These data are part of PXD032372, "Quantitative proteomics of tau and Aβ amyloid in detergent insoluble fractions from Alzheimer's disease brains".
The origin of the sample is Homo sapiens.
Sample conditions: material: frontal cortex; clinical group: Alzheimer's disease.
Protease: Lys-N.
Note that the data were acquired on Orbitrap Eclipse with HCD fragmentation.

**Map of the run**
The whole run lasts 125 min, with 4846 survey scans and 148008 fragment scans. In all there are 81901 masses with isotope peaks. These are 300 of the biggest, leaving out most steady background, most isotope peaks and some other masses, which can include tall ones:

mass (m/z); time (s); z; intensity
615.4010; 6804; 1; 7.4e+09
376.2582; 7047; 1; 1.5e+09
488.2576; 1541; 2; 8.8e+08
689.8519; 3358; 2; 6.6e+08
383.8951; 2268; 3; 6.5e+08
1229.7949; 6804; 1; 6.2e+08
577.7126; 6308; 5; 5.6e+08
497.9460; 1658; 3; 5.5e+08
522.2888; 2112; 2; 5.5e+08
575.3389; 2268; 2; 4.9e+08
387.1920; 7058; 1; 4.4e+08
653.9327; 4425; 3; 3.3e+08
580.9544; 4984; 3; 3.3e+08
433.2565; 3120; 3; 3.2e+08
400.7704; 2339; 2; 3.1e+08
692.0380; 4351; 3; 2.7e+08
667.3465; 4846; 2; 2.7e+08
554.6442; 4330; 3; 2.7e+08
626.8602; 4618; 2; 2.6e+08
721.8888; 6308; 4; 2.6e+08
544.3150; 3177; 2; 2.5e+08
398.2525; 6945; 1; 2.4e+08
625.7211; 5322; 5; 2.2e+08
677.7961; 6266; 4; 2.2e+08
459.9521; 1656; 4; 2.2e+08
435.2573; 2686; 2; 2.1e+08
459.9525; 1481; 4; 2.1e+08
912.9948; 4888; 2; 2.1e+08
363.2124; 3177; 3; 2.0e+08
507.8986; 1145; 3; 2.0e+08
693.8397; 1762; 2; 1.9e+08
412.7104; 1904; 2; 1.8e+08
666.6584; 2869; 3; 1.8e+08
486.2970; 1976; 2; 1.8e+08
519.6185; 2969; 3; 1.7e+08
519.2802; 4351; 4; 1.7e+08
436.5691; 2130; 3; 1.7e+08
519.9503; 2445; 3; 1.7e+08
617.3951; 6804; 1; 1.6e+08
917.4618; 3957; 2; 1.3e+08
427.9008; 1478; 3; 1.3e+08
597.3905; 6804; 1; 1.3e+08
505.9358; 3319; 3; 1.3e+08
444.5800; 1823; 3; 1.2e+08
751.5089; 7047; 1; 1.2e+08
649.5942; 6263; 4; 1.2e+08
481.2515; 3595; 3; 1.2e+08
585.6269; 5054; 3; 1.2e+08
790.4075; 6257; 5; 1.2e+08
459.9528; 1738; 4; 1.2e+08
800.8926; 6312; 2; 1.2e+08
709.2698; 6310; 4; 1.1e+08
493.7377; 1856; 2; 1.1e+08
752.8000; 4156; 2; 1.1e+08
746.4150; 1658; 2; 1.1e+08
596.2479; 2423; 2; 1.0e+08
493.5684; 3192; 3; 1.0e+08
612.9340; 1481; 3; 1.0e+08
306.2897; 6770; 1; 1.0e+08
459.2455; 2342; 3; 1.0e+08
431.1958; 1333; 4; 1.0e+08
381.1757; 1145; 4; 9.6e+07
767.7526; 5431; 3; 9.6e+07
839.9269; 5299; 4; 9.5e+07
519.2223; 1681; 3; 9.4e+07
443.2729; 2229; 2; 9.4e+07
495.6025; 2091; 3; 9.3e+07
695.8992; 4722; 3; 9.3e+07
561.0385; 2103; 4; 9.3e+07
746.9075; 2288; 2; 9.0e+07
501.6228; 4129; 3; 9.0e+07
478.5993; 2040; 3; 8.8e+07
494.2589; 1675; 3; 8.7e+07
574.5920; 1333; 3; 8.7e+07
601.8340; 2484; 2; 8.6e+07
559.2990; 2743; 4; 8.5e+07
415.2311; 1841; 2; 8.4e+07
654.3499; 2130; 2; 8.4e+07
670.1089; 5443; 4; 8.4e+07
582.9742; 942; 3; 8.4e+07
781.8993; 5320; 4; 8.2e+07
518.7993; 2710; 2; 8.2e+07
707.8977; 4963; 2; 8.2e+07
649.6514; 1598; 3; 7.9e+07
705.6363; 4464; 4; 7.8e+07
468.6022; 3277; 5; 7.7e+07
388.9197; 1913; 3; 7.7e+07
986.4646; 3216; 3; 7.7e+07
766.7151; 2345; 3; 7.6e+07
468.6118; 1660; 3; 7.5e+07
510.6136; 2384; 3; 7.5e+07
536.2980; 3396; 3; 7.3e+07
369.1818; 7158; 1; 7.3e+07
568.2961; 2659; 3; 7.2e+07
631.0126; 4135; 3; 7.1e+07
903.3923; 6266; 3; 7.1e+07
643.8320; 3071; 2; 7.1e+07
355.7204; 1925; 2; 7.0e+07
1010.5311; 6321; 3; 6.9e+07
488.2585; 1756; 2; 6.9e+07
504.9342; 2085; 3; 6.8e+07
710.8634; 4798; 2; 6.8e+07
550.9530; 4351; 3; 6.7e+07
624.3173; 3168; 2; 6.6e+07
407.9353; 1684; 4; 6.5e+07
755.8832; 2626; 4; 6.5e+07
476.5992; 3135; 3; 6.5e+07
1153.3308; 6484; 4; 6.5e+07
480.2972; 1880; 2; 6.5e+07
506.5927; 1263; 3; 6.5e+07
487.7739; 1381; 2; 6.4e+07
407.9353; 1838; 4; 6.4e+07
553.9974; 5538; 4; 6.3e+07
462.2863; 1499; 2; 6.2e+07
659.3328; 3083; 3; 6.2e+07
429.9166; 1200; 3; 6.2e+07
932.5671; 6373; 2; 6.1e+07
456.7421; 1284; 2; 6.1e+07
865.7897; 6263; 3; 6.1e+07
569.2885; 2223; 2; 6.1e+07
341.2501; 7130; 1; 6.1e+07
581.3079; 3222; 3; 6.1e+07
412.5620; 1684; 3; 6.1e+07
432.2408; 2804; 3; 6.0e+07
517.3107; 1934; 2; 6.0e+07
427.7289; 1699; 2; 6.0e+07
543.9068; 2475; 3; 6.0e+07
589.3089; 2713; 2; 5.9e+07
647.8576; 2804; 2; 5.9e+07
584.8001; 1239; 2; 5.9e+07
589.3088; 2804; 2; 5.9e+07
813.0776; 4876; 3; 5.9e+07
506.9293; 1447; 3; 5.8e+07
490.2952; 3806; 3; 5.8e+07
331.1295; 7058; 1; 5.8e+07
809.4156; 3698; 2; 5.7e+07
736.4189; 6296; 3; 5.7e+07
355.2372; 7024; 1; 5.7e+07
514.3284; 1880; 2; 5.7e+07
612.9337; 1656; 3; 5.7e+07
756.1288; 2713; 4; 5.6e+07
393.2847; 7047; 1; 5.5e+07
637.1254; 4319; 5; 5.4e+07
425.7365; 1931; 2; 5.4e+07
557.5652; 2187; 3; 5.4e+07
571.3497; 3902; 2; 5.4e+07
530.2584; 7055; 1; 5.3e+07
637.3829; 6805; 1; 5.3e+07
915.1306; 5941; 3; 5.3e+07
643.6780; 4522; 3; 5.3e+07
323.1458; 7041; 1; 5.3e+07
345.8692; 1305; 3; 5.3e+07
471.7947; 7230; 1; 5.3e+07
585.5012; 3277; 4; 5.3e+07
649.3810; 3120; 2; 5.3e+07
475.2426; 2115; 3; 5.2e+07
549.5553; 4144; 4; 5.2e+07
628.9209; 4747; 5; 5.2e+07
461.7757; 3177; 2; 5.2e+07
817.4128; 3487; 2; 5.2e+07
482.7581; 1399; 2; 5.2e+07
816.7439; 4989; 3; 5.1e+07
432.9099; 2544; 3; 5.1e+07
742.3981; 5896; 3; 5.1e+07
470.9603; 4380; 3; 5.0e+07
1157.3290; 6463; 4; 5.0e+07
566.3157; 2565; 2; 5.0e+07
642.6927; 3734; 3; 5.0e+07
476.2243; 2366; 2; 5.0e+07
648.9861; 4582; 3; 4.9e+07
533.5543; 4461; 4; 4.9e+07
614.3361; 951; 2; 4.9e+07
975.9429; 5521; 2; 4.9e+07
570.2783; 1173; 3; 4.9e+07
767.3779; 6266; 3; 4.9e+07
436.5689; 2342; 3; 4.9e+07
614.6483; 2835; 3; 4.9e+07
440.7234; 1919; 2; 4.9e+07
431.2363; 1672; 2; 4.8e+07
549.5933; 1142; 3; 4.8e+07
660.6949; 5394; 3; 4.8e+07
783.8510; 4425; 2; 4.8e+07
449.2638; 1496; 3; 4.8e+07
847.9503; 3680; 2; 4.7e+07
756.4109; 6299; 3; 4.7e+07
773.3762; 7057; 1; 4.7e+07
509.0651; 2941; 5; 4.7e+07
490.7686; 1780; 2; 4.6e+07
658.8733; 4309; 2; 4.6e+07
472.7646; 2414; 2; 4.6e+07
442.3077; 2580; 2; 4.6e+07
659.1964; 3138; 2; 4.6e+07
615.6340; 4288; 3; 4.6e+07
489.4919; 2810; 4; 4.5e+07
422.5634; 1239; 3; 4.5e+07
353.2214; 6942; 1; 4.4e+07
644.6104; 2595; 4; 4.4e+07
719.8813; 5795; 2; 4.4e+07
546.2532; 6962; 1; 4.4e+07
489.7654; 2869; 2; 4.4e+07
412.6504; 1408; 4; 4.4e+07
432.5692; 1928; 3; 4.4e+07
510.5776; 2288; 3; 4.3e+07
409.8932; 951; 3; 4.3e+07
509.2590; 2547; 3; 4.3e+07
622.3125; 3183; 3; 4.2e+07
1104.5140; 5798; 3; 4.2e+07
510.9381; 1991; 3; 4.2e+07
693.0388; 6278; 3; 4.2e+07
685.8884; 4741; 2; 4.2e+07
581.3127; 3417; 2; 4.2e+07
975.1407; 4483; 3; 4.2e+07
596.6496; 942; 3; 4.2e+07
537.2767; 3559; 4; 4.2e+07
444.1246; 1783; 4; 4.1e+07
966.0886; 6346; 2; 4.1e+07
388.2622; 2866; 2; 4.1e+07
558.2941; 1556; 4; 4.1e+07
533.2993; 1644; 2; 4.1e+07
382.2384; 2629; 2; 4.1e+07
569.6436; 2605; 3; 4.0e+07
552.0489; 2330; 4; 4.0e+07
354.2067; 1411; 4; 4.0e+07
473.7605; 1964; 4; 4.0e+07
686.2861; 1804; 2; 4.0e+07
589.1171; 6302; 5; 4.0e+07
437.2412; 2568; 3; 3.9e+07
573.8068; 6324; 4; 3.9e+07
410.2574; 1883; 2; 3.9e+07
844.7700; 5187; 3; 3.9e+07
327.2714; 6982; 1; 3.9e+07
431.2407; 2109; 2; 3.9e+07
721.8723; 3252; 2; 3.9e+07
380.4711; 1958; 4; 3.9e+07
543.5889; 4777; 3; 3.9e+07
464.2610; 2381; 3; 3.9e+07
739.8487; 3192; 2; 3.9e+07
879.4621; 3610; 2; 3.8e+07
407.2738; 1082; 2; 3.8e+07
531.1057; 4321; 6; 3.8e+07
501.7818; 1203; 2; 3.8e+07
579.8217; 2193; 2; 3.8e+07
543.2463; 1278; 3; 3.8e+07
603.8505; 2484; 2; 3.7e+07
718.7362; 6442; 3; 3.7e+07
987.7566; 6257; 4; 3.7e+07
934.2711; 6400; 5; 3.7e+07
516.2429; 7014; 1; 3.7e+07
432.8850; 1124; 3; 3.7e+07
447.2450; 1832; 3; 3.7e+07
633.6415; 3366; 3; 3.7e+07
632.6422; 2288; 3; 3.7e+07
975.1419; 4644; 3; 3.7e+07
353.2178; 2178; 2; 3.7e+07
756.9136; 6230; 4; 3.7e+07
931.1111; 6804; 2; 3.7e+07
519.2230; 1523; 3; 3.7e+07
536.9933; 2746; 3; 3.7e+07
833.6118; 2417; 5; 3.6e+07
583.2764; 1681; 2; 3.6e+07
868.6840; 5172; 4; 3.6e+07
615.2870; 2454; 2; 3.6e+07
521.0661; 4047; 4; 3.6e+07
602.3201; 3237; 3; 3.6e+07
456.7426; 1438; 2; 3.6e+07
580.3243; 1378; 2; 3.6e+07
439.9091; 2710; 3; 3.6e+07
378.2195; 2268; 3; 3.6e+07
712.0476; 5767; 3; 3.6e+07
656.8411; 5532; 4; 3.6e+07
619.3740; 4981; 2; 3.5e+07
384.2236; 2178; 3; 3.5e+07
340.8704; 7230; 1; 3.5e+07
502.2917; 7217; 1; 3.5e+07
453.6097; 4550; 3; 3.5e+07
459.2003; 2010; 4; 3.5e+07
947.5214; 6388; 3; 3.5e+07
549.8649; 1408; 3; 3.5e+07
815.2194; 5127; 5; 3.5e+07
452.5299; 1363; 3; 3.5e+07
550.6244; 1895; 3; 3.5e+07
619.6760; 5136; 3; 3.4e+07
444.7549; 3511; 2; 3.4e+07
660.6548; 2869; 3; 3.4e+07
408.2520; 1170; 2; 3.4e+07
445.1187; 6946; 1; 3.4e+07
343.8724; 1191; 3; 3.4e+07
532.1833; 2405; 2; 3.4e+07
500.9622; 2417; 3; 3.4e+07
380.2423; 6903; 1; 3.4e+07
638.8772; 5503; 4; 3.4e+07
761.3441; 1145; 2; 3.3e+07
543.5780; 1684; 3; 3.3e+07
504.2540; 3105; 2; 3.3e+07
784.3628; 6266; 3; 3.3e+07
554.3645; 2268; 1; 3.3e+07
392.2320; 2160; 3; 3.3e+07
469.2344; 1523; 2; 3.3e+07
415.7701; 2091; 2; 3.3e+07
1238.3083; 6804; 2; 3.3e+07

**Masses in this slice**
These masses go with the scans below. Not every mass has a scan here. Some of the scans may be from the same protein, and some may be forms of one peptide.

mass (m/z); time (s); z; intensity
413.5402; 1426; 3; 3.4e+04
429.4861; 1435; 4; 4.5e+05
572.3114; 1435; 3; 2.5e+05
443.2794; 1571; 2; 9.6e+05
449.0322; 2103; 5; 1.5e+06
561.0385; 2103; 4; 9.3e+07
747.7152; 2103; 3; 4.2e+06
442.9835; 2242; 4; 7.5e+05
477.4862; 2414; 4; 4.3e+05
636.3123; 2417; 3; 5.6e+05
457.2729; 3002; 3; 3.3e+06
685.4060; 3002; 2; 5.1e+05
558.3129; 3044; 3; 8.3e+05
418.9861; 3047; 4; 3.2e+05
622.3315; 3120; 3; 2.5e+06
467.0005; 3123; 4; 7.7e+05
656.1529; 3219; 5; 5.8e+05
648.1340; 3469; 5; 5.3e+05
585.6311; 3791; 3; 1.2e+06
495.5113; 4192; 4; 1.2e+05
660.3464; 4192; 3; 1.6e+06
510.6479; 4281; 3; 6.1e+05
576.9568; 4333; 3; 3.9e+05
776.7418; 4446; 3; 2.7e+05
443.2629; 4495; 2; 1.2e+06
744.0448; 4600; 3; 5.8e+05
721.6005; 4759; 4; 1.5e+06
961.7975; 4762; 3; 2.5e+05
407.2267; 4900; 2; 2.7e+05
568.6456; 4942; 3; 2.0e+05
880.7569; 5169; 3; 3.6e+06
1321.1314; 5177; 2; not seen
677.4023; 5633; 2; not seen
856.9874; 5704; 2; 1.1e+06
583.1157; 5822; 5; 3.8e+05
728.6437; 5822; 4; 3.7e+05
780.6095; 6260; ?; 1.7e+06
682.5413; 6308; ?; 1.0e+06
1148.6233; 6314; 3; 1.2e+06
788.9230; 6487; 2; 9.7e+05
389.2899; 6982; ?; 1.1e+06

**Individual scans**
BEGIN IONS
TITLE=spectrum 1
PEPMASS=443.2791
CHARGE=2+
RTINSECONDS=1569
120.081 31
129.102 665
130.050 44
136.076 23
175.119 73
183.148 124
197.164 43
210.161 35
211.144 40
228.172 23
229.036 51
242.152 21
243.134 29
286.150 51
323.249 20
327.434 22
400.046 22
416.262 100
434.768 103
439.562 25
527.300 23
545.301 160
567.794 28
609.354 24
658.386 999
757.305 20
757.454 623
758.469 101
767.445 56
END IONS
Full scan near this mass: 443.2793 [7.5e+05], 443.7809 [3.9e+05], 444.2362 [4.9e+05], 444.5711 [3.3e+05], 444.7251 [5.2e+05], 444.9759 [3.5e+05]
Fragment assignments: y(1) 175.12, b(2)-H2O 210.16, b(2)-NH3 211.14, b(2) 228.17, internal LQ 242.15, internal LE 243.13, y(2)-NH3 286.15, b(3)-H2O 323.25, y(3) 416.26, precursor-NH3++ 434.77, y(4)-H2O 527.30, y(4) 545.30, y(5) 658.39, y(6) 757.45
First choice: KVLELQR (secure, 99%)

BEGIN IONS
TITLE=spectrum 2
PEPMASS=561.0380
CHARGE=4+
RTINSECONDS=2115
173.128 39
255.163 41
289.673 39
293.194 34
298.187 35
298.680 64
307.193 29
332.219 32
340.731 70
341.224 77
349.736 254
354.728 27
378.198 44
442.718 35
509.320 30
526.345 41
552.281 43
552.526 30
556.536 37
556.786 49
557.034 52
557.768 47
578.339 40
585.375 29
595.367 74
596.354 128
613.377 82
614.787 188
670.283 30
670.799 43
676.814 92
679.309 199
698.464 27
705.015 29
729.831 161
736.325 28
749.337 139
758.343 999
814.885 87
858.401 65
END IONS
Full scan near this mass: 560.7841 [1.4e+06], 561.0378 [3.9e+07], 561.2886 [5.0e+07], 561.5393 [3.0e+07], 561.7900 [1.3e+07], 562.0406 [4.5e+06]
Fragment assignments: b(4)-NH3++ 255.16, b(5)-H2O++ 298.19, b(5)-NH3++ 298.68, b(5)++ 307.19, b(6)-H2O++ 354.73, y(5)++ 378.20, y(6)++ 442.72, b(4)-NH3 509.32, b(4) 526.35, precursor-H2O++++ 556.54, precursor-NH3++++ 556.79, precursor-NH3++++ 13C 557.03, y(8)++ 557.77, b(5)-H2O 595.37, b(5)-NH3 596.35, b(5) 613.38, y(9)++ 614.79, y(10)-NH3++ 670.80, y(10)++ 679.31, y(17)+++ 705.02, y(11)++ 729.83, y(12)-H2O++ 749.34, y(12)++ 758.34, y(13)++ 814.89, y(14)++ 858.40
First choice: KRLQSIGTENTEENRRFY (probable, 90%)

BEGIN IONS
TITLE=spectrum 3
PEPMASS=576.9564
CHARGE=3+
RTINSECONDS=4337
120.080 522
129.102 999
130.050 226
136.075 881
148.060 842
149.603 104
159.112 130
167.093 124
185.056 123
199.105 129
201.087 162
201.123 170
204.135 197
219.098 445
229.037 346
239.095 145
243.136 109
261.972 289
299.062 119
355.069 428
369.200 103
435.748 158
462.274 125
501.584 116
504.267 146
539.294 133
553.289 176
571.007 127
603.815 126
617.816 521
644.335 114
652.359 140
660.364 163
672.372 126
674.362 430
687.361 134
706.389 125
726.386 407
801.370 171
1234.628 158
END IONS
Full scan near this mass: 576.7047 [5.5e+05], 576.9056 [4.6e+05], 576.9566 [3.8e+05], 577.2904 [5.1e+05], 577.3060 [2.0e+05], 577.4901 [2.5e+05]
Fragment assignments: immonium F 120.08, y(1)-H2O 130.05, immonium Y 136.08, y(1) 148.06, y(2)-H2O 201.09, y(2) 219.10, internal EL 243.14, b(10)++ 553.29, b(11)++ 617.82, b(12)++ 674.36, b(11) 1234.63
First choice: KRFGFPEGSVELYAE (probable, 90%)

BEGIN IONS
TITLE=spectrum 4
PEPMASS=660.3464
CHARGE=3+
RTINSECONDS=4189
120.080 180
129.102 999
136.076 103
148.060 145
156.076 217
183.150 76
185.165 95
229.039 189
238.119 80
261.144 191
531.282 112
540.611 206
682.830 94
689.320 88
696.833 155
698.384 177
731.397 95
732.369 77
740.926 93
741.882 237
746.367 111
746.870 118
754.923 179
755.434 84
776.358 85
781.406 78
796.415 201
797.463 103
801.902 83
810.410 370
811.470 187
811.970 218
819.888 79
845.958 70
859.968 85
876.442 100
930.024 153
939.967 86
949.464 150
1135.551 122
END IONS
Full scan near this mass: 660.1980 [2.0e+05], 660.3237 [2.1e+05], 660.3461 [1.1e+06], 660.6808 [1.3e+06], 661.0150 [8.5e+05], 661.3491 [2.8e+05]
Fragment assignments: y(1) 148.06, y(2) 261.14, b(7) 731.40, b(13)++ 741.88, b(14)-NH3++ 801.90, b(14)++ 810.41, y(14)++ 819.89, y(9) 1135.55
First choice: KVLSSSEISVHWEHVLE (secure, 99%)

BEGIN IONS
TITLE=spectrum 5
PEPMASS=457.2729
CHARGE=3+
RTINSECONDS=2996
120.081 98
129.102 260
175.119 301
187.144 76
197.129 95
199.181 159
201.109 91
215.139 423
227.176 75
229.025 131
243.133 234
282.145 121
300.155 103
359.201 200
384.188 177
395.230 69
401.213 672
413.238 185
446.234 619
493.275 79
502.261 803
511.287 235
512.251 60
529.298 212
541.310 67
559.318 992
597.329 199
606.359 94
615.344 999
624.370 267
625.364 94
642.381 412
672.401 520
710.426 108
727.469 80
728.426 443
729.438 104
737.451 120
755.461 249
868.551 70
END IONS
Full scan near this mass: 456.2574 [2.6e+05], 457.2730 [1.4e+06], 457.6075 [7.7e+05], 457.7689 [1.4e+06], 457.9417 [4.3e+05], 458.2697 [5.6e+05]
Fragment assignments: y(1) 175.12, internal TI-CO 187.14, internal TI-H2O 197.13, internal IL-CO 199.18, y(3)++ 201.11, internal TI 215.14, internal IL 227.18, internal TPT-H2O 282.15, internal TPT 300.16, y(3)-NH3 384.19, y(3) 401.21, internal PTTI 413.24, y(4) 502.26, b(5)-H2O 511.29, b(5) 529.30, y(5)-H2O 597.33, y(5) 615.34, b(6)-H2O 624.37, b(6) 642.38, y(6)-H2O 710.43, a(7) 727.47, y(6) 728.43, b(7)-H2O 737.45, b(7) 755.46, b(8) 868.55
First choice: KTPTTILLTPER (secure, 99%)

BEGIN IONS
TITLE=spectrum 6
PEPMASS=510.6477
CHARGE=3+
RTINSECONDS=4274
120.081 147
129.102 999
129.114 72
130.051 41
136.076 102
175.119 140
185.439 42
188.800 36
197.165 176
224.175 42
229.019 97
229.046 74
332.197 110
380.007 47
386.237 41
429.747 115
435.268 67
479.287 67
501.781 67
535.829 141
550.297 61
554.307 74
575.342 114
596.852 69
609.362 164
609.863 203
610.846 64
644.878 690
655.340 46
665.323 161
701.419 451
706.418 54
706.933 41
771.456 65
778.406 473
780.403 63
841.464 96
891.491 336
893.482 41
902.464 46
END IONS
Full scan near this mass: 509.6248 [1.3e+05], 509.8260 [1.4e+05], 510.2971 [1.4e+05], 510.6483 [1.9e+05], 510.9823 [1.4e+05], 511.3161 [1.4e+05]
Fragment assignments: immonium F 120.08, immonium R 129.11, y(1) 175.12, b(2)-H2O 224.18, internal LAF 332.20, y(6)++ 386.24, y(7)++ 429.75, y(8)++ 479.29, y(9)++ 535.83, y(4) 575.34, y(10)++ 609.36, y(10)++ 13C 609.86, y(11)++ 644.88, y(12)++ 701.42, y(6) 771.46, y(7)-NH3 841.46
First choice: KLAFLVSPVPFRR (secure, 99%)

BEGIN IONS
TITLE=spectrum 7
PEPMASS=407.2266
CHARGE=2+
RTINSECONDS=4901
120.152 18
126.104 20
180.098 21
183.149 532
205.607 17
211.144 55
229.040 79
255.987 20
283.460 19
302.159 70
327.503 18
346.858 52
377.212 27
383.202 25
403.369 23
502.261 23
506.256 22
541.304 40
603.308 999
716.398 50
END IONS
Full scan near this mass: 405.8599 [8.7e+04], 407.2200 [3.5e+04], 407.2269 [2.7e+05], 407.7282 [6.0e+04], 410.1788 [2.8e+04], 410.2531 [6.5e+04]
Fragment assignments: a(2) 183.15, b(2) 211.14, y(5)++ 302.16, y(3) 377.21, internal PER 383.20, y(4) 506.26, y(5) 603.31, y(6) 716.40
First choice: PIPERTT (secure, 98%)

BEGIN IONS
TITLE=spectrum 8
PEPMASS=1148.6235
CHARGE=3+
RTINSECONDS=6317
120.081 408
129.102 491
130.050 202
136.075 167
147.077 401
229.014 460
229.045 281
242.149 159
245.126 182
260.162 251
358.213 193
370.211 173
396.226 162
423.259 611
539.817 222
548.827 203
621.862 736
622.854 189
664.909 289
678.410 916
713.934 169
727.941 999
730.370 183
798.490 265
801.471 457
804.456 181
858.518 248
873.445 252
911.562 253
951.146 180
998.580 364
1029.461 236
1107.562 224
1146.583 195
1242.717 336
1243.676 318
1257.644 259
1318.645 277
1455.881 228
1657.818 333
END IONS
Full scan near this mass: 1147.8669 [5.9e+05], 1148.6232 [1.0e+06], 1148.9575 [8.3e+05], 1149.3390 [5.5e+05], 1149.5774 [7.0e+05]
Fragment assignments: immonium F 120.08, y(1)-NH3 130.05, y(1) 147.08, y(2)-H2O 242.15, y(2) 260.16, internal PFI 358.21, y(3)-H2O 370.21, b(10)-NH3++ 539.82, b(11)++ 621.86, b(12)++ 678.41, b(13)++ 727.94, b(7) 798.49, b(14)++ 801.47, b(8) 911.56, b(9) 998.58, b(11) 1242.72, y(15) 1657.82
First choice: KIVRTAELSPFIVFIAPTDQGTQTEALQQLQ isolated at M+1 (probable, 85%)

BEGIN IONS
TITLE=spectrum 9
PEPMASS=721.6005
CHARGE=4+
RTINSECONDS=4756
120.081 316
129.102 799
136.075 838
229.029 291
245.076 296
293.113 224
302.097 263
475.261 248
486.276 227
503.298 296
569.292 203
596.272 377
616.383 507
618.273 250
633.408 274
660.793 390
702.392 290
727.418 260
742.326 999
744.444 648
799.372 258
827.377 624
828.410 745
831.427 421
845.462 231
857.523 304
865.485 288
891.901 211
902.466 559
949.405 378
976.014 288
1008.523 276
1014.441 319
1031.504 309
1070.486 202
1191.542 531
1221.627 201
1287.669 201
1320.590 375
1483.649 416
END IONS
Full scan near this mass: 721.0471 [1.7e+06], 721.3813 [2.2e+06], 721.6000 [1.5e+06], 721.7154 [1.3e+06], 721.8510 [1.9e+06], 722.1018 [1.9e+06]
Fragment assignments: immonium F 120.08, immonium Y 136.08, internal ED 245.08, internal YE 293.11, internal DEG 302.10, y(4) 475.26, b(4)-NH3 486.28, b(4) 503.30, y(10)++ 596.27, b(5) 616.38, y(11)++ 660.79, y(6) 702.39, b(6)-NH3 727.42, y(12)++ 742.33, b(6) 744.44, y(14)++ 827.38, y(7) 831.43, b(7) 857.52, y(15)++ 891.90, y(8) 902.47, y(16)++ 949.41, y(9) 1031.50, y(18)++ 1070.49, y(10) 1191.54, b(11) 1287.67, y(11) 1320.59, y(12) 1483.65
First choice: KIFNIQLEDEGIYEC[Carbamidomethyl]EAENIRGKD (secure, 99%)

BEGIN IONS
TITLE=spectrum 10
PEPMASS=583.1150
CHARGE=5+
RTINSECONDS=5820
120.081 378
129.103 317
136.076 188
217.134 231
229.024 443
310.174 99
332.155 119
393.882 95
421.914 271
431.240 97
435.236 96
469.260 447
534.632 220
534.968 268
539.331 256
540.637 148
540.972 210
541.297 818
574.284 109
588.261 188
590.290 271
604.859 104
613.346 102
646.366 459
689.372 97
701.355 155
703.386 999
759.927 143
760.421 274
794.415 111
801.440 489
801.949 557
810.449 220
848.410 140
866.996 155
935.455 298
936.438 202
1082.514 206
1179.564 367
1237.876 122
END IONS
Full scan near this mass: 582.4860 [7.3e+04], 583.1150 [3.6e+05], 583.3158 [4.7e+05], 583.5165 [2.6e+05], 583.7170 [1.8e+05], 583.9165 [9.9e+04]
Fragment assignments: immonium F 120.08, y(1)-H2O 129.10, immonium Y 136.08, y(2) 310.17, b(12)+++ 431.24, b(13)+++ 469.26, b(15)+++ 540.64, b(15)+++ 13C 540.97, b(10)++ 541.30, y(4) 588.26, y(9)++ 590.29, b(12)++ 646.37, y(5) 701.36, b(13)++ 703.39, b(14)++ 759.93, b(15)-H2O++ 801.44, b(15)-NH3++ 801.95, b(15)++ 810.45, y(6) 848.41, b(16)++ 867.00, y(7) 935.46, y(8) 1082.51, y(9) 1179.56
First choice: KRAAAPDRTNPLNITLPFSFIDYYK (secure, 99%)

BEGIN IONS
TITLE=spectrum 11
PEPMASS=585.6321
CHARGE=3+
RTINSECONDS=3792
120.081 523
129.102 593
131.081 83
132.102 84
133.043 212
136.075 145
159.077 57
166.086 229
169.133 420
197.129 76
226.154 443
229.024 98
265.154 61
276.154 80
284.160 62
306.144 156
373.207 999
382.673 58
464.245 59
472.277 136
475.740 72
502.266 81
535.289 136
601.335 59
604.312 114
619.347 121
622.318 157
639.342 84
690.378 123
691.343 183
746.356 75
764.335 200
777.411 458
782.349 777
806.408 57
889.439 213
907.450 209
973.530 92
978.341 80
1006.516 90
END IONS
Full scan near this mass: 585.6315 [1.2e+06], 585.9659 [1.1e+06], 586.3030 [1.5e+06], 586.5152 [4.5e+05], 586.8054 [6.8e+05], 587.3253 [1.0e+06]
Fragment assignments: immonium F 120.08, internal AS-CO 131.08, immonium C(cam) 133.04, internal AS 159.08, internal PV-CO 169.13, internal PV 197.13, internal PK 226.15, y(2) 276.15, internal PVS 284.16, internal SAF 306.14, y(3) 373.21, b(7)-H2O++ 382.67, b(4) 464.25, y(4) 472.28, internal PVSAF 502.27, b(5) 535.29, y(5)-H2O 601.34, b(6)-H2O 604.31, y(5) 619.35, b(6) 622.32, y(6) 690.38, b(7)-H2O 764.34, y(7) 777.41, b(7) 782.35, y(9) 973.53
First choice: KSFTASC[Carbamidomethyl]PVSAFVPKE (secure, 99%)

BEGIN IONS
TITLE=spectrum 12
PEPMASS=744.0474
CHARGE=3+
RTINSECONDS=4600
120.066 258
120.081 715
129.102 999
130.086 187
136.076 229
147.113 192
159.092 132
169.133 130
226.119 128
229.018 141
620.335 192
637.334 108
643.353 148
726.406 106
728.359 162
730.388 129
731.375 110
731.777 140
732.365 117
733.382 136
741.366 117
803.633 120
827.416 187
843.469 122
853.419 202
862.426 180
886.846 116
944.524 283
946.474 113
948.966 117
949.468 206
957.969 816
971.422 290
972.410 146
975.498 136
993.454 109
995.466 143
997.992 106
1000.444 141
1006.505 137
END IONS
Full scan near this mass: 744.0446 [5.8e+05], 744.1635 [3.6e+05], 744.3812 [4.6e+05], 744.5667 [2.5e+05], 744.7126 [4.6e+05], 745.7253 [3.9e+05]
Fragment assignments: y(1) 120.07, immonium F 120.08, b(12)-NH3++ 620.34, b(6) 643.35, b(7) 730.39, b(8) 843.47, b(9) 944.52, b(18)-H2O++ 948.97, b(18)-NH3++ 949.47, b(18)++ 957.97, b(19)-NH3++ 997.99, b(19)++ 1006.51
First choice: KGVLNMSLTPSQGTHTFDPVT (probable, 90%)

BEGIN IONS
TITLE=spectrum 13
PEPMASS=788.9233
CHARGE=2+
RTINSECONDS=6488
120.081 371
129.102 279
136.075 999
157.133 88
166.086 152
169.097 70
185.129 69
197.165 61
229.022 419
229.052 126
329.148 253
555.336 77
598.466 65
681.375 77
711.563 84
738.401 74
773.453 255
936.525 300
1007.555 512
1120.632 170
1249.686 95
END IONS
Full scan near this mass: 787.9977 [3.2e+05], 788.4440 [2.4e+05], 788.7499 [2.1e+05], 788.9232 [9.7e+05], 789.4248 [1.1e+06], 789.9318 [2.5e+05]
Fragment assignments: immonium F 120.08, immonium Y 136.08, internal AL-CO 157.13, y(1) 166.09, internal AL 185.13, y(2) 329.15, b(7) 773.45, b(8) 936.53, b(9) 1007.56, b(10) 1120.63
First choice: KALEIFAYALQYF (secure, 99%)

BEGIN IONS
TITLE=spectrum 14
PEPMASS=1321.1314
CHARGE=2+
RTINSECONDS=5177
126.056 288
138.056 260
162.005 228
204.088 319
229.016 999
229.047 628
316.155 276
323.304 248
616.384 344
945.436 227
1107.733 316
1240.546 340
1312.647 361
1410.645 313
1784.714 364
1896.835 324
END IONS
Fragment assignments: b(5) 616.38, y(10) 1240.55, y(12) 1410.65, y(16) 1896.84
First choice: KIFNIQLEDEGIYEC[Carbamidomethyl]EAENIRG isolated at M+1 (uncertain, 60%)

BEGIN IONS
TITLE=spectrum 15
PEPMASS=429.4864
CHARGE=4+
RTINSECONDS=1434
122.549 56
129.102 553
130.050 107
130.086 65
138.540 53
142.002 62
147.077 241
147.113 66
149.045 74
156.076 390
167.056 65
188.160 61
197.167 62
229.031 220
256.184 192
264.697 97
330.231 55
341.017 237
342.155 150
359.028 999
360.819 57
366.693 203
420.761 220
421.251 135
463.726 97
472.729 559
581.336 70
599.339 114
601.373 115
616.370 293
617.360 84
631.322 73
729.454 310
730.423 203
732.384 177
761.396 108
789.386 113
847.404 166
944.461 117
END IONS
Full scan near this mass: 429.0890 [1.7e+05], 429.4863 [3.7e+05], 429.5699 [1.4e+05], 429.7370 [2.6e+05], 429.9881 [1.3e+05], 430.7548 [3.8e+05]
Fragment assignments: b(2)++ 129.10, y(1) 156.08, y(6)++ 366.69, y(8)-H2O++ 463.73, y(8)++ 472.73, y(5) 631.32, y(6) 732.38, y(7) 847.40, y(8) 944.46
First choice: KKVTVTNPDTGRYVH (probable, 90%)

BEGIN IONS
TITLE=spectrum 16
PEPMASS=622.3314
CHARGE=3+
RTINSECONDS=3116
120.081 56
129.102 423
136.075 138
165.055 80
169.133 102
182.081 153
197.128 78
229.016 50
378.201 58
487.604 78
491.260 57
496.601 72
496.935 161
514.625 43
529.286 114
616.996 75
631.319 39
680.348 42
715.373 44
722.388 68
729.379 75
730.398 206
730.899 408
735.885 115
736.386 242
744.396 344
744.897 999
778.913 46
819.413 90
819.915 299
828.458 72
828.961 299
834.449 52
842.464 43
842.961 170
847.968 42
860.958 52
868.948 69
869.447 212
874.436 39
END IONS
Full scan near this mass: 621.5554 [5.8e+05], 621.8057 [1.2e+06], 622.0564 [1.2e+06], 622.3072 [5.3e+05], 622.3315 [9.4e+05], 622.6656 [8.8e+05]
Fragment assignments: immonium F 120.08, immonium Y 136.08, y(1) 182.08, y(3) 378.20, b(13)-NH3++ 735.89, b(13)++ 744.40, y(14)++ 819.41, b(15)++ 842.46, y(15)++ 868.95
First choice: KVSLNC[Carbamidomethyl]RARASPFPVY (probable, 90%)

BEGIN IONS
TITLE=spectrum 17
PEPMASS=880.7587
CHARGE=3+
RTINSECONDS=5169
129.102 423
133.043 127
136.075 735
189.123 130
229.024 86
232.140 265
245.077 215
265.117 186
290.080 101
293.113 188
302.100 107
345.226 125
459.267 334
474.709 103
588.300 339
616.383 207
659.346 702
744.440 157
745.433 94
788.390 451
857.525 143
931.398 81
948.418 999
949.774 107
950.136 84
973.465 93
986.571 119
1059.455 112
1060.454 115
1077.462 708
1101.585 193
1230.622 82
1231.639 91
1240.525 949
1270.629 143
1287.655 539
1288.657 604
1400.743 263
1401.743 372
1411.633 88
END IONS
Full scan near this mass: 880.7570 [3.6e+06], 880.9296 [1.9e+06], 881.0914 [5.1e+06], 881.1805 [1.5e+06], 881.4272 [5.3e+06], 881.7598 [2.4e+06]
Against scan 9, this peptide measures about 243.12 Da lighter. Shared peaks include scan 9's b(5), b(6), b(7) and b(11). Shifted by that mass: scan 9's y(4) to 232.14 (y(2) here), y(6) to 459.27 (y(4) here), y(8) to 659.35 (y(6) here), y(9) to 788.39 (y(7) here), y(10) to 948.42 (y(8) here).
Fragment assignments: immonium C(cam) 133.04, immonium Y 136.08, y(2) 232.14, internal ED 245.08, internal YE-CO 265.12, internal EC[Carbamidomethyl] 290.08, internal YE 293.11, internal DEG 302.10, y(3) 345.23, y(4) 459.27, y(8)++ 474.71, b(5) 616.38, y(6) 659.35, b(6) 744.44, y(7) 788.39, b(7) 857.53, y(8)-NH3 931.40, y(8) 948.42, b(8) 986.57, y(9)-H2O 1059.46, y(9)-H2O 13C 1060.45, y(9) 1077.46, b(9) 1101.59, b(10) 1230.62, y(10) 1240.53, b(11)-NH3 1270.63, b(11) 1287.66, b(11) 13C 1288.66, b(12) 1400.74, b(12) 13C 1401.74
First choice: KIFNIQLEDEGIYEC[Carbamidomethyl]EAENIRG (secure, 99%)

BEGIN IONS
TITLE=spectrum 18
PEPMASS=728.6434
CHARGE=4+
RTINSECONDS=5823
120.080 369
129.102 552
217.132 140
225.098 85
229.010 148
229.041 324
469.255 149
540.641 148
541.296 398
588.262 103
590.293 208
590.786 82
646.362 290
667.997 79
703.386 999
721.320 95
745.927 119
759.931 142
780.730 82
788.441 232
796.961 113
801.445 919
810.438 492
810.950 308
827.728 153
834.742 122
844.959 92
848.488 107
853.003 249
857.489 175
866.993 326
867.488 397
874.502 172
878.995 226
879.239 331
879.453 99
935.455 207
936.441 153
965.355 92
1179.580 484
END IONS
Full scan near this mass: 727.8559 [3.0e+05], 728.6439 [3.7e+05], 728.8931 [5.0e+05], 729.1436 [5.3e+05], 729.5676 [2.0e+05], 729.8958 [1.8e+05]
The same neutral mass as scan 10, in a different charge state and at about the same time. Shared peaks include that scan's b(14)++, b(15)++, b(15)+++, b(16)++, y(4), y(7), y(9) and y(9)++.
Fragment assignments: immonium F 120.08, y(1)-H2O 129.10, b(13)+++ 469.26, b(15)+++ 540.64, b(10)++ 541.30, y(4) 588.26, y(9)++ 590.29, b(12)++ 646.36, b(13)++ 703.39, b(14)++ 759.93, b(15)-H2O++ 801.45, b(15)++ 810.44, b(8)-H2O 848.49, b(16)++ 866.99, b(16)++ 13C 867.49, y(7) 935.46, y(9) 1179.58
First choice: KRAAAPDRTNPLNITLPFSFIDYYK (probable, 90%)

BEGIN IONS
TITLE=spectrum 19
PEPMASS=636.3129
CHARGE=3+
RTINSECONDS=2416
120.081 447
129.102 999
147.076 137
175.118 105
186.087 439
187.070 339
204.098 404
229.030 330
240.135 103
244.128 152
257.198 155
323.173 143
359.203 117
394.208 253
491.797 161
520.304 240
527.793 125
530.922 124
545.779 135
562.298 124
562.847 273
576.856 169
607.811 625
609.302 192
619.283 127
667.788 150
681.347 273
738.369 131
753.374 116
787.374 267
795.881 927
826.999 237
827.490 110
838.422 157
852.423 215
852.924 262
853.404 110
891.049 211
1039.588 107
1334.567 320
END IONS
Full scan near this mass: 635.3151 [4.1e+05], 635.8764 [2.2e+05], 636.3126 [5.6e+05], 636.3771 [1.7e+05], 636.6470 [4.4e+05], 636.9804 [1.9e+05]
Fragment assignments: immonium F 120.08, b(2)++ 129.10, y(2)-H2O 186.09, y(2)-NH3 187.07, y(2) 204.10, b(2) 257.20, b(9)++ 527.79, b(10)++ 607.81, b(11)++ 681.35, b(12)++ 738.37, b(13)-NH3++ 787.37, b(13)++ 795.88, b(14)++ 852.42, b(14)++ 13C 852.92
First choice: KKPVRVC[Carbamidomethyl]DAC[Carbamidomethyl]FNDLQG (probable, 90%)

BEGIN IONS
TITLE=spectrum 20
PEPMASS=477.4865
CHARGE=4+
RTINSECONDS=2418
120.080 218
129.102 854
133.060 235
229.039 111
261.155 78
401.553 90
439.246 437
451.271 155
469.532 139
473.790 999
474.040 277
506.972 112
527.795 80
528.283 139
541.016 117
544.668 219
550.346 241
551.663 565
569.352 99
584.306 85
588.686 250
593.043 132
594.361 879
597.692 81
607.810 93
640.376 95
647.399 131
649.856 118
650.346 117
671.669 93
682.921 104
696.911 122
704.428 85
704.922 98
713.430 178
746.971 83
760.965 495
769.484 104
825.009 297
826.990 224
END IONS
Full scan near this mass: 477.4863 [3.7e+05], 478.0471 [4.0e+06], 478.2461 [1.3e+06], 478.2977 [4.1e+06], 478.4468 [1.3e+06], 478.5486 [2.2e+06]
Same neutral mass as scan 19, in a different charge state and at about the same time. Recurring here: that scan's b(2)++, b(9)++ and b(10)++.
Fragment assignments: immonium F 120.08, b(2)++ 129.10, b(9)++ 527.80, b(10)++ 607.81
First choice: KKPVRVC[Carbamidomethyl]DAC[Carbamidomethyl]FNDLQG (uncertain, 60%)

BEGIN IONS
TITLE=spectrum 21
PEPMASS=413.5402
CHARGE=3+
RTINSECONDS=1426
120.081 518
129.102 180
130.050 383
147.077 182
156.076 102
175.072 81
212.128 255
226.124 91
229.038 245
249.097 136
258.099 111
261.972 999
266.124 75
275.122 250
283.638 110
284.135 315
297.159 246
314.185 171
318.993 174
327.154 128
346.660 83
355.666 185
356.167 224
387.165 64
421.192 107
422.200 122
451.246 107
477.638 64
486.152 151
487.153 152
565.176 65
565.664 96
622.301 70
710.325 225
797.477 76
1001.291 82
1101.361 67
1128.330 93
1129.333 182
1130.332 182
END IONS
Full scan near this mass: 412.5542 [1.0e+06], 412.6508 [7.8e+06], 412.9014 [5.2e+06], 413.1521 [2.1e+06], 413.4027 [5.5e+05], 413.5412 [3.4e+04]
Fragment assignments: no ion series assigned
First choice: unknown

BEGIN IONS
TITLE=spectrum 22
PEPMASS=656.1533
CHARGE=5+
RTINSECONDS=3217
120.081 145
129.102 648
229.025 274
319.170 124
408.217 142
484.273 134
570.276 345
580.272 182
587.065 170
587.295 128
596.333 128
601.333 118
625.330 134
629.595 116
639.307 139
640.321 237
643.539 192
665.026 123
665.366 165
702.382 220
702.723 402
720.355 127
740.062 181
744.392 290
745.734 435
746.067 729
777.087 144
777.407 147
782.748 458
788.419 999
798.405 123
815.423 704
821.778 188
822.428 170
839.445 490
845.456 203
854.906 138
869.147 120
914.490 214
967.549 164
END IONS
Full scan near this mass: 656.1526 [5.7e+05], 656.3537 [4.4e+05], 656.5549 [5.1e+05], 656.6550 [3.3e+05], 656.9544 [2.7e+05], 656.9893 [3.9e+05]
Fragment assignments: b(8)++ 408.22, y(8)++ 484.27, y(10)-NH3++ 596.33, y(5) 601.33, y(17)+++ 665.03, y(17)+++ 13C 665.37, y(6) 702.38, y(18)+++ 702.72, b(7) 744.39, y(19)+++ 745.73, y(19)+++ 13C 746.07, y(20)+++ 788.42, b(8)-NH3 798.41, b(8) 815.42, y(7)-NH3 822.43, y(7) 839.45, b(9) 914.49, y(8) 967.55
First choice: KLDNTTAAVQELGRENQSLQIKHTQALNR (probable, 90%)

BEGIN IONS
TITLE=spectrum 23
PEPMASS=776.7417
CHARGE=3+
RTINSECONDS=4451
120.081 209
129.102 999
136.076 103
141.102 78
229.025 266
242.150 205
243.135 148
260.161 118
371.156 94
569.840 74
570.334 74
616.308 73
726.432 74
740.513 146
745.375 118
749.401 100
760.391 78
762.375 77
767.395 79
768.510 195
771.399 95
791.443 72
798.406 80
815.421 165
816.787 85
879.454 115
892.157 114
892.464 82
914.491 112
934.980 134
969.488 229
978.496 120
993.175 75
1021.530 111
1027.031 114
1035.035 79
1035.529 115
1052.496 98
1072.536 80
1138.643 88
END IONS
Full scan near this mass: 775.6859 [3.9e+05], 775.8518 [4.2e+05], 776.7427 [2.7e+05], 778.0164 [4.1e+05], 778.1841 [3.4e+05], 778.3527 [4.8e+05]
Fragment assignments: y(2)-H2O 242.15, y(2)-NH3 243.14, y(2) 260.16, y(5)-H2O 570.33, b(14)++ 749.40, b(8)-NH3 798.41, b(8) 815.42, b(9) 914.49, b(17)++ 934.98, b(18)-H2O++ 969.49, b(18)++ 978.50, b(19)++ 1035.04, b(19)++ 13C 1035.53
First choice: KLDNTTAAVQELGRENQSLQI (probable, 90%)

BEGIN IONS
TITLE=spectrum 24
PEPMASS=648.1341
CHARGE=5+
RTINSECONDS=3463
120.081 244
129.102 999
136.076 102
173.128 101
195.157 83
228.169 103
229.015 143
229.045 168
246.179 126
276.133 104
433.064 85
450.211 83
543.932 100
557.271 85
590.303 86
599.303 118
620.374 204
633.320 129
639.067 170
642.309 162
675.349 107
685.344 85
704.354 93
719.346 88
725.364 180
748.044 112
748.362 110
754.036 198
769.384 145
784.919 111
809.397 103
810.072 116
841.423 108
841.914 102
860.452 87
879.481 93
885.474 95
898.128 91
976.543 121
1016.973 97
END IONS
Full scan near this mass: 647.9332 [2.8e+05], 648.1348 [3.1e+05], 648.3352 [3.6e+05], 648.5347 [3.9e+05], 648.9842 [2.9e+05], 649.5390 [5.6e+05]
Fragment assignments: immonium F 120.08, immonium Y 136.08, y(3)++ 173.13, b(2) 228.17, y(2) 246.18, y(5) 620.37, b(20)+++ 754.04, y(8) 879.48, y(9) 976.54
First choice: KVTVTNPDTGRYVHKDETMSPSTAFQVKV isolated at M+1 (probable, 90%)

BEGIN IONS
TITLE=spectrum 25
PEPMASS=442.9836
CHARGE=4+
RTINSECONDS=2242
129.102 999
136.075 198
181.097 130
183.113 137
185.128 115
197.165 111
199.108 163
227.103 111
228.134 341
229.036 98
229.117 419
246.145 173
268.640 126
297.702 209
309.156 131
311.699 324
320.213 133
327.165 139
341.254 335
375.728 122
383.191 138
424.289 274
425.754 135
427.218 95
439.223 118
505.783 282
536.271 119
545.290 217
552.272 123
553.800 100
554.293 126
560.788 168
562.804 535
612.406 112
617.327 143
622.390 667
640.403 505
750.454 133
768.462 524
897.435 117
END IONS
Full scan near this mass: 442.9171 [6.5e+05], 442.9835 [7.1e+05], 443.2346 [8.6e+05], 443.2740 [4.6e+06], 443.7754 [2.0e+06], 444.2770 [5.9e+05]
Fragment assignments: immonium Y 136.08, b(2)-NH3 227.10, y(4)++ 268.64, y(3) 439.22, y(4) 536.27, b(10)-NH3++ 552.27, b(10)++ 560.79, b(11)++ 617.33
First choice: KDPNHFRPAGLPEKY (uncertain, 60%)

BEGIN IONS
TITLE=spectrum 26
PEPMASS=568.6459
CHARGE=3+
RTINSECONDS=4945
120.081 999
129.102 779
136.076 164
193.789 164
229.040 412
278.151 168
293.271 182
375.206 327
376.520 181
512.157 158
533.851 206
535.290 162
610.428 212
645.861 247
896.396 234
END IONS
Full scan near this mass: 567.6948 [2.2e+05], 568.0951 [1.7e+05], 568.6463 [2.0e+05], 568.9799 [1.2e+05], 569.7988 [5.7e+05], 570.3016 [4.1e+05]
Fragment assignments: immonium F 120.08, y(1)-H2O 129.10, y(2) 278.15, y(3) 375.21, b(6) 610.43, y(7) 896.40
First choice: KILALAPTFEMNPMK (probable, 90%)

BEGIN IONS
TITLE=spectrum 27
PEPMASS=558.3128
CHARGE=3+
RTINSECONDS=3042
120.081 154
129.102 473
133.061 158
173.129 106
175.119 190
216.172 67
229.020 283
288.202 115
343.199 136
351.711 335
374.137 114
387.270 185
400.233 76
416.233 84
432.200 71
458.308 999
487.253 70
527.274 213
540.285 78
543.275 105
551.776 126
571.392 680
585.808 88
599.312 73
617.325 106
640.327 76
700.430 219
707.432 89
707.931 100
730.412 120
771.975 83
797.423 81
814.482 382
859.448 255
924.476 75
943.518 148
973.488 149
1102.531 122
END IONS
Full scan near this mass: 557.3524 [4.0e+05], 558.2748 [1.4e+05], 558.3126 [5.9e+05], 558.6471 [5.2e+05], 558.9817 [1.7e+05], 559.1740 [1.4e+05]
Fragment assignments: y(1) 175.12, y(2) 288.20, y(3) 387.27, y(4) 458.31, b(9)++ 487.25, b(10)++ 551.78, y(5) 571.39, b(6)-H2O 599.31, b(6) 617.33, y(6) 700.43, b(7) 730.41, y(7) 814.48, b(8) 859.45, y(8) 943.52, b(9) 973.49, b(10) 1102.53
First choice: KGKESSIENEIAVLR (secure, 99%)

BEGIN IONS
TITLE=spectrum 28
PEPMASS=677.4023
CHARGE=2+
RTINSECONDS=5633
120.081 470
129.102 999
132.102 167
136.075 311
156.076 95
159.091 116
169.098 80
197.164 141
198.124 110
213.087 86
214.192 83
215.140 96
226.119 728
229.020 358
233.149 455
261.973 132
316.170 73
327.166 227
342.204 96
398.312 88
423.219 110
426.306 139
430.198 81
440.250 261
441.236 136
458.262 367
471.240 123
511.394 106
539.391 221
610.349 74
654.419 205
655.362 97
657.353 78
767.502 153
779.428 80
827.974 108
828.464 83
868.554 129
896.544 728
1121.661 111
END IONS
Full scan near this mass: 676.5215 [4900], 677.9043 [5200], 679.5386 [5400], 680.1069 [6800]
Fragment assignments: y(1) 132.10, a(2) 214.19, y(2)-H2O 215.14, y(2) 233.15, internal PQT 327.17, internal ILD 342.20, a(4) 398.31, b(4) 426.31, y(4)-H2O 440.25, y(4)-NH3 441.24, y(4) 458.26, a(5) 511.39, b(5) 539.39, b(6) 654.42, b(7) 767.50, a(8) 868.55, b(8) 896.54, b(10) 1121.66
First choice: KIAILDIEPQTL (secure, 99%)

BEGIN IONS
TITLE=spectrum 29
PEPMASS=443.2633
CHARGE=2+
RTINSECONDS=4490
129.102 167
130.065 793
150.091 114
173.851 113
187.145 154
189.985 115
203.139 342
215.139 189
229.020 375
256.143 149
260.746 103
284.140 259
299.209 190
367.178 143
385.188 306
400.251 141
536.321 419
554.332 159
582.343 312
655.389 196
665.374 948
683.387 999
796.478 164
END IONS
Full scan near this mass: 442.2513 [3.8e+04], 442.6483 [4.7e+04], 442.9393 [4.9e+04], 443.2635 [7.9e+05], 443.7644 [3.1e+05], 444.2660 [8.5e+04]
Fragment assignments: internal TL-CO 187.15, y(2) 203.14, internal TL 215.14, internal PW-CO 256.14, internal PW 284.14, b(3) 299.21, internal PWT-H2O 367.18, internal PWT 385.19, b(5) 582.34, b(6)-H2O 665.37, b(6) 683.39, b(7) 796.48
First choice: KGLPWTLA (secure, 99%)

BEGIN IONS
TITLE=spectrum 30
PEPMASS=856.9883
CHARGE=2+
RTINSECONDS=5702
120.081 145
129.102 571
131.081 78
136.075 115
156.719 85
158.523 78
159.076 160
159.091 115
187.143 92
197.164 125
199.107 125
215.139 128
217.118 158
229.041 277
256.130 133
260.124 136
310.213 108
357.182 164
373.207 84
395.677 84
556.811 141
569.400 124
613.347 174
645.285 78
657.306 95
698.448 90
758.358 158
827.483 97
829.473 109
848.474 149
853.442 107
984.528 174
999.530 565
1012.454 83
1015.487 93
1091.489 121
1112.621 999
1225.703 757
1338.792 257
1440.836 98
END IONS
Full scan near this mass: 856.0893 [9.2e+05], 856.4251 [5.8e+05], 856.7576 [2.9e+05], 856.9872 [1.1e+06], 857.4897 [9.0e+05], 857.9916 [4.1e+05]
Fragment assignments: internal TG-CO 131.08, internal TG 159.08, internal IT-CO 187.14, y(2)-H2O 199.11, internal IT 215.14, y(2) 217.12, y(3)-H2O 256.13, internal TGT 260.12, y(4)-H2O 357.18, internal LTGT 373.21, b(10)++ 556.81, b(5) 569.40, b(11)++ 613.35, b(6) 698.45, b(7) 827.48, y(8) 829.47, precursor-NH3++ 848.47, b(9) 999.53, b(10) 1112.62, b(11) 1225.70, b(12) 1338.79
First choice: KIITLEEGDIILTGTP (secure, 99%)

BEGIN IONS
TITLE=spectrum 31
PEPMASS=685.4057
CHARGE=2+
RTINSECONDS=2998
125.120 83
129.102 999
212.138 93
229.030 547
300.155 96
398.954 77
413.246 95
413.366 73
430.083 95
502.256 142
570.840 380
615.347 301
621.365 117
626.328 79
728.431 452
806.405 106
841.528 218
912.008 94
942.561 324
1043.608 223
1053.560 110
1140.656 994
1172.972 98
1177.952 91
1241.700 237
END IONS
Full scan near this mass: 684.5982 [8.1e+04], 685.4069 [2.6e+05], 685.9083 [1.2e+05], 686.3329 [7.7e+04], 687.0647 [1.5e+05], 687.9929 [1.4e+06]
The same neutral mass as scan 5, in a different charge state and at about the same time. Recurring here: scan 5's y(4), y(5) and y(6).
Fragment assignments: b(2)-H2O 212.14, internal TPT 300.16, y(4) 502.26, y(10)++ 570.84, y(5) 615.35, y(11)++ 621.37, y(6) 728.43, y(7) 841.53, y(8) 942.56, y(9) 1043.61, y(10) 1140.66, y(11) 1241.70
First choice: KTPTTILLTPER (secure, 99%)

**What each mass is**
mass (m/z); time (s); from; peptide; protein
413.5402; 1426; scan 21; not assigned; -
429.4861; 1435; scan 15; KKVTVTNPDTGRYVH; CNTN1
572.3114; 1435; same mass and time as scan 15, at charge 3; KKVTVTNPDTGRYVH; CNTN1
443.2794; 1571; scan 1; KVLELQR; EEA1
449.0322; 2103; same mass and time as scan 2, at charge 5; KRLQSIGTENTEENRRFY; -
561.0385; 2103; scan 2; KRLQSIGTENTEENRRFY; -
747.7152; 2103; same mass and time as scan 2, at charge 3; KRLQSIGTENTEENRRFY; -
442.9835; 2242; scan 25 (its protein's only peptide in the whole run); KDPNHFRPAGLPEKY (uncertain); SAA1, if the peptide is right (rests on one peptide)
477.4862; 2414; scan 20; KKPVRVC[Carbamidomethyl]DAC[Carbamidomethyl]FNDLQG (uncertain); EEA1, if the peptide is right
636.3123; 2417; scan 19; KKPVRVC[Carbamidomethyl]DAC[Carbamidomethyl]FNDLQG; EEA1
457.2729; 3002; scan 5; KTPTTILLTPER; HSPA12A
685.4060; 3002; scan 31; KTPTTILLTPER; HSPA12A
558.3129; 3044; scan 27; KGKESSIENEIAVLR; CAMK1D
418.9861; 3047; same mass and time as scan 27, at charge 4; KGKESSIENEIAVLR; CAMK1D
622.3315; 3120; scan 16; KVSLNC[Carbamidomethyl]RARASPFPVY; CNTN1
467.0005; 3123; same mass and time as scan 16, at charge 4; KVSLNC[Carbamidomethyl]RARASPFPVY; CNTN1
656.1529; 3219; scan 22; KLDNTTAAVQELGRENQSLQIKHTQALNR; EEA1
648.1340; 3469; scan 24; KVTVTNPDTGRYVHKDETMSPSTAFQVKV isolated at M+1; CNTN1
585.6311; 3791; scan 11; KSFTASC[Carbamidomethyl]PVSAFVPKE; FAHD1
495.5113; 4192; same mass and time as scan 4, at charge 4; KVLSSSEISVHWEHVLE; CNTN1
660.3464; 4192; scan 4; KVLSSSEISVHWEHVLE; CNTN1
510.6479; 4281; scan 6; KLAFLVSPVPFRR; SORBS2
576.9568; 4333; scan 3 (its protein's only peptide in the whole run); KRFGFPEGSVELYAE; RPS3 (rests on one peptide)
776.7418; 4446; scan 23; KLDNTTAAVQELGRENQSLQI; EEA1
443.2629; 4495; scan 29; KGLPWTLA; FAHD1
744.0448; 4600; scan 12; KGVLNMSLTPSQGTHTFDPVT; AP3M2
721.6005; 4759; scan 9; KIFNIQLEDEGIYEC[Carbamidomethyl]EAENIRGKD; CNTN1
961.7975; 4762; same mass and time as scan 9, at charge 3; KIFNIQLEDEGIYEC[Carbamidomethyl]EAENIRGKD; CNTN1
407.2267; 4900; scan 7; PIPERTT; CNTN1
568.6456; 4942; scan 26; KILALAPTFEMNPMK; CNTN1
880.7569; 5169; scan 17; KIFNIQLEDEGIYEC[Carbamidomethyl]EAENIRG; CNTN1
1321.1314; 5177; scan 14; KIFNIQLEDEGIYEC[Carbamidomethyl]EAENIRG isolated at M+1 (uncertain); CNTN1, if the peptide is right
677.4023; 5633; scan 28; KIAILDIEPQTL; MPP1
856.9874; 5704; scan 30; KIITLEEGDIILTGTP; FAHD1
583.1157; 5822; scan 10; KRAAAPDRTNPLNITLPFSFIDYYK; HSPA12A
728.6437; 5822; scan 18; KRAAAPDRTNPLNITLPFSFIDYYK; HSPA12A
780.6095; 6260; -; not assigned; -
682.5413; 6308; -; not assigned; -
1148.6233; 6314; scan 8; KIVRTAELSPFIVFIAPTDQGTQTEALQQLQ isolated at M+1; MPP1
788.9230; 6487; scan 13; KALEIFAYALQYF; HSPA12A
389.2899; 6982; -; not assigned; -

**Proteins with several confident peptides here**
- Scans 1, 19, 22 and 23: 4 peptides of Early endosome antigen 1 (EEA1, Q15075). These scans cover residues 1312-1347 and 1396-1411 of its 1411 residues. Scan 20 may belong here too.
- Scans 4, 7, 9, 15, 16, 17, 24 and 26: 8 peptides of Contactin-1 (CNTN1, Q12860). These scans cover residues 60-75, 231-237, 296-319, 407-421, 755-784 and 818-834 of its 1018 residues. Scan 14 may belong here too.
- Scans 5, 10, 13, 18 and 31: 3 peptides of Heat shock 70 kDa protein 12A (HSPA12A, O43301). These scans cover residues 98-109, 164-176 and 390-414 of its 675 residues.
- Scans 8 and 28: 2 peptides of 55 kDa erythrocyte membrane protein (MPP1, Q00013). These scans cover residues 374-416 of its 466 residues.
- Scans 11, 29 and 30: 3 peptides of Oxaloacetate tautomerase FAHD1, mitochondrial (FAHD1, Q6P587). These scans cover residues 112-135 and 175-190 of its 221 residues.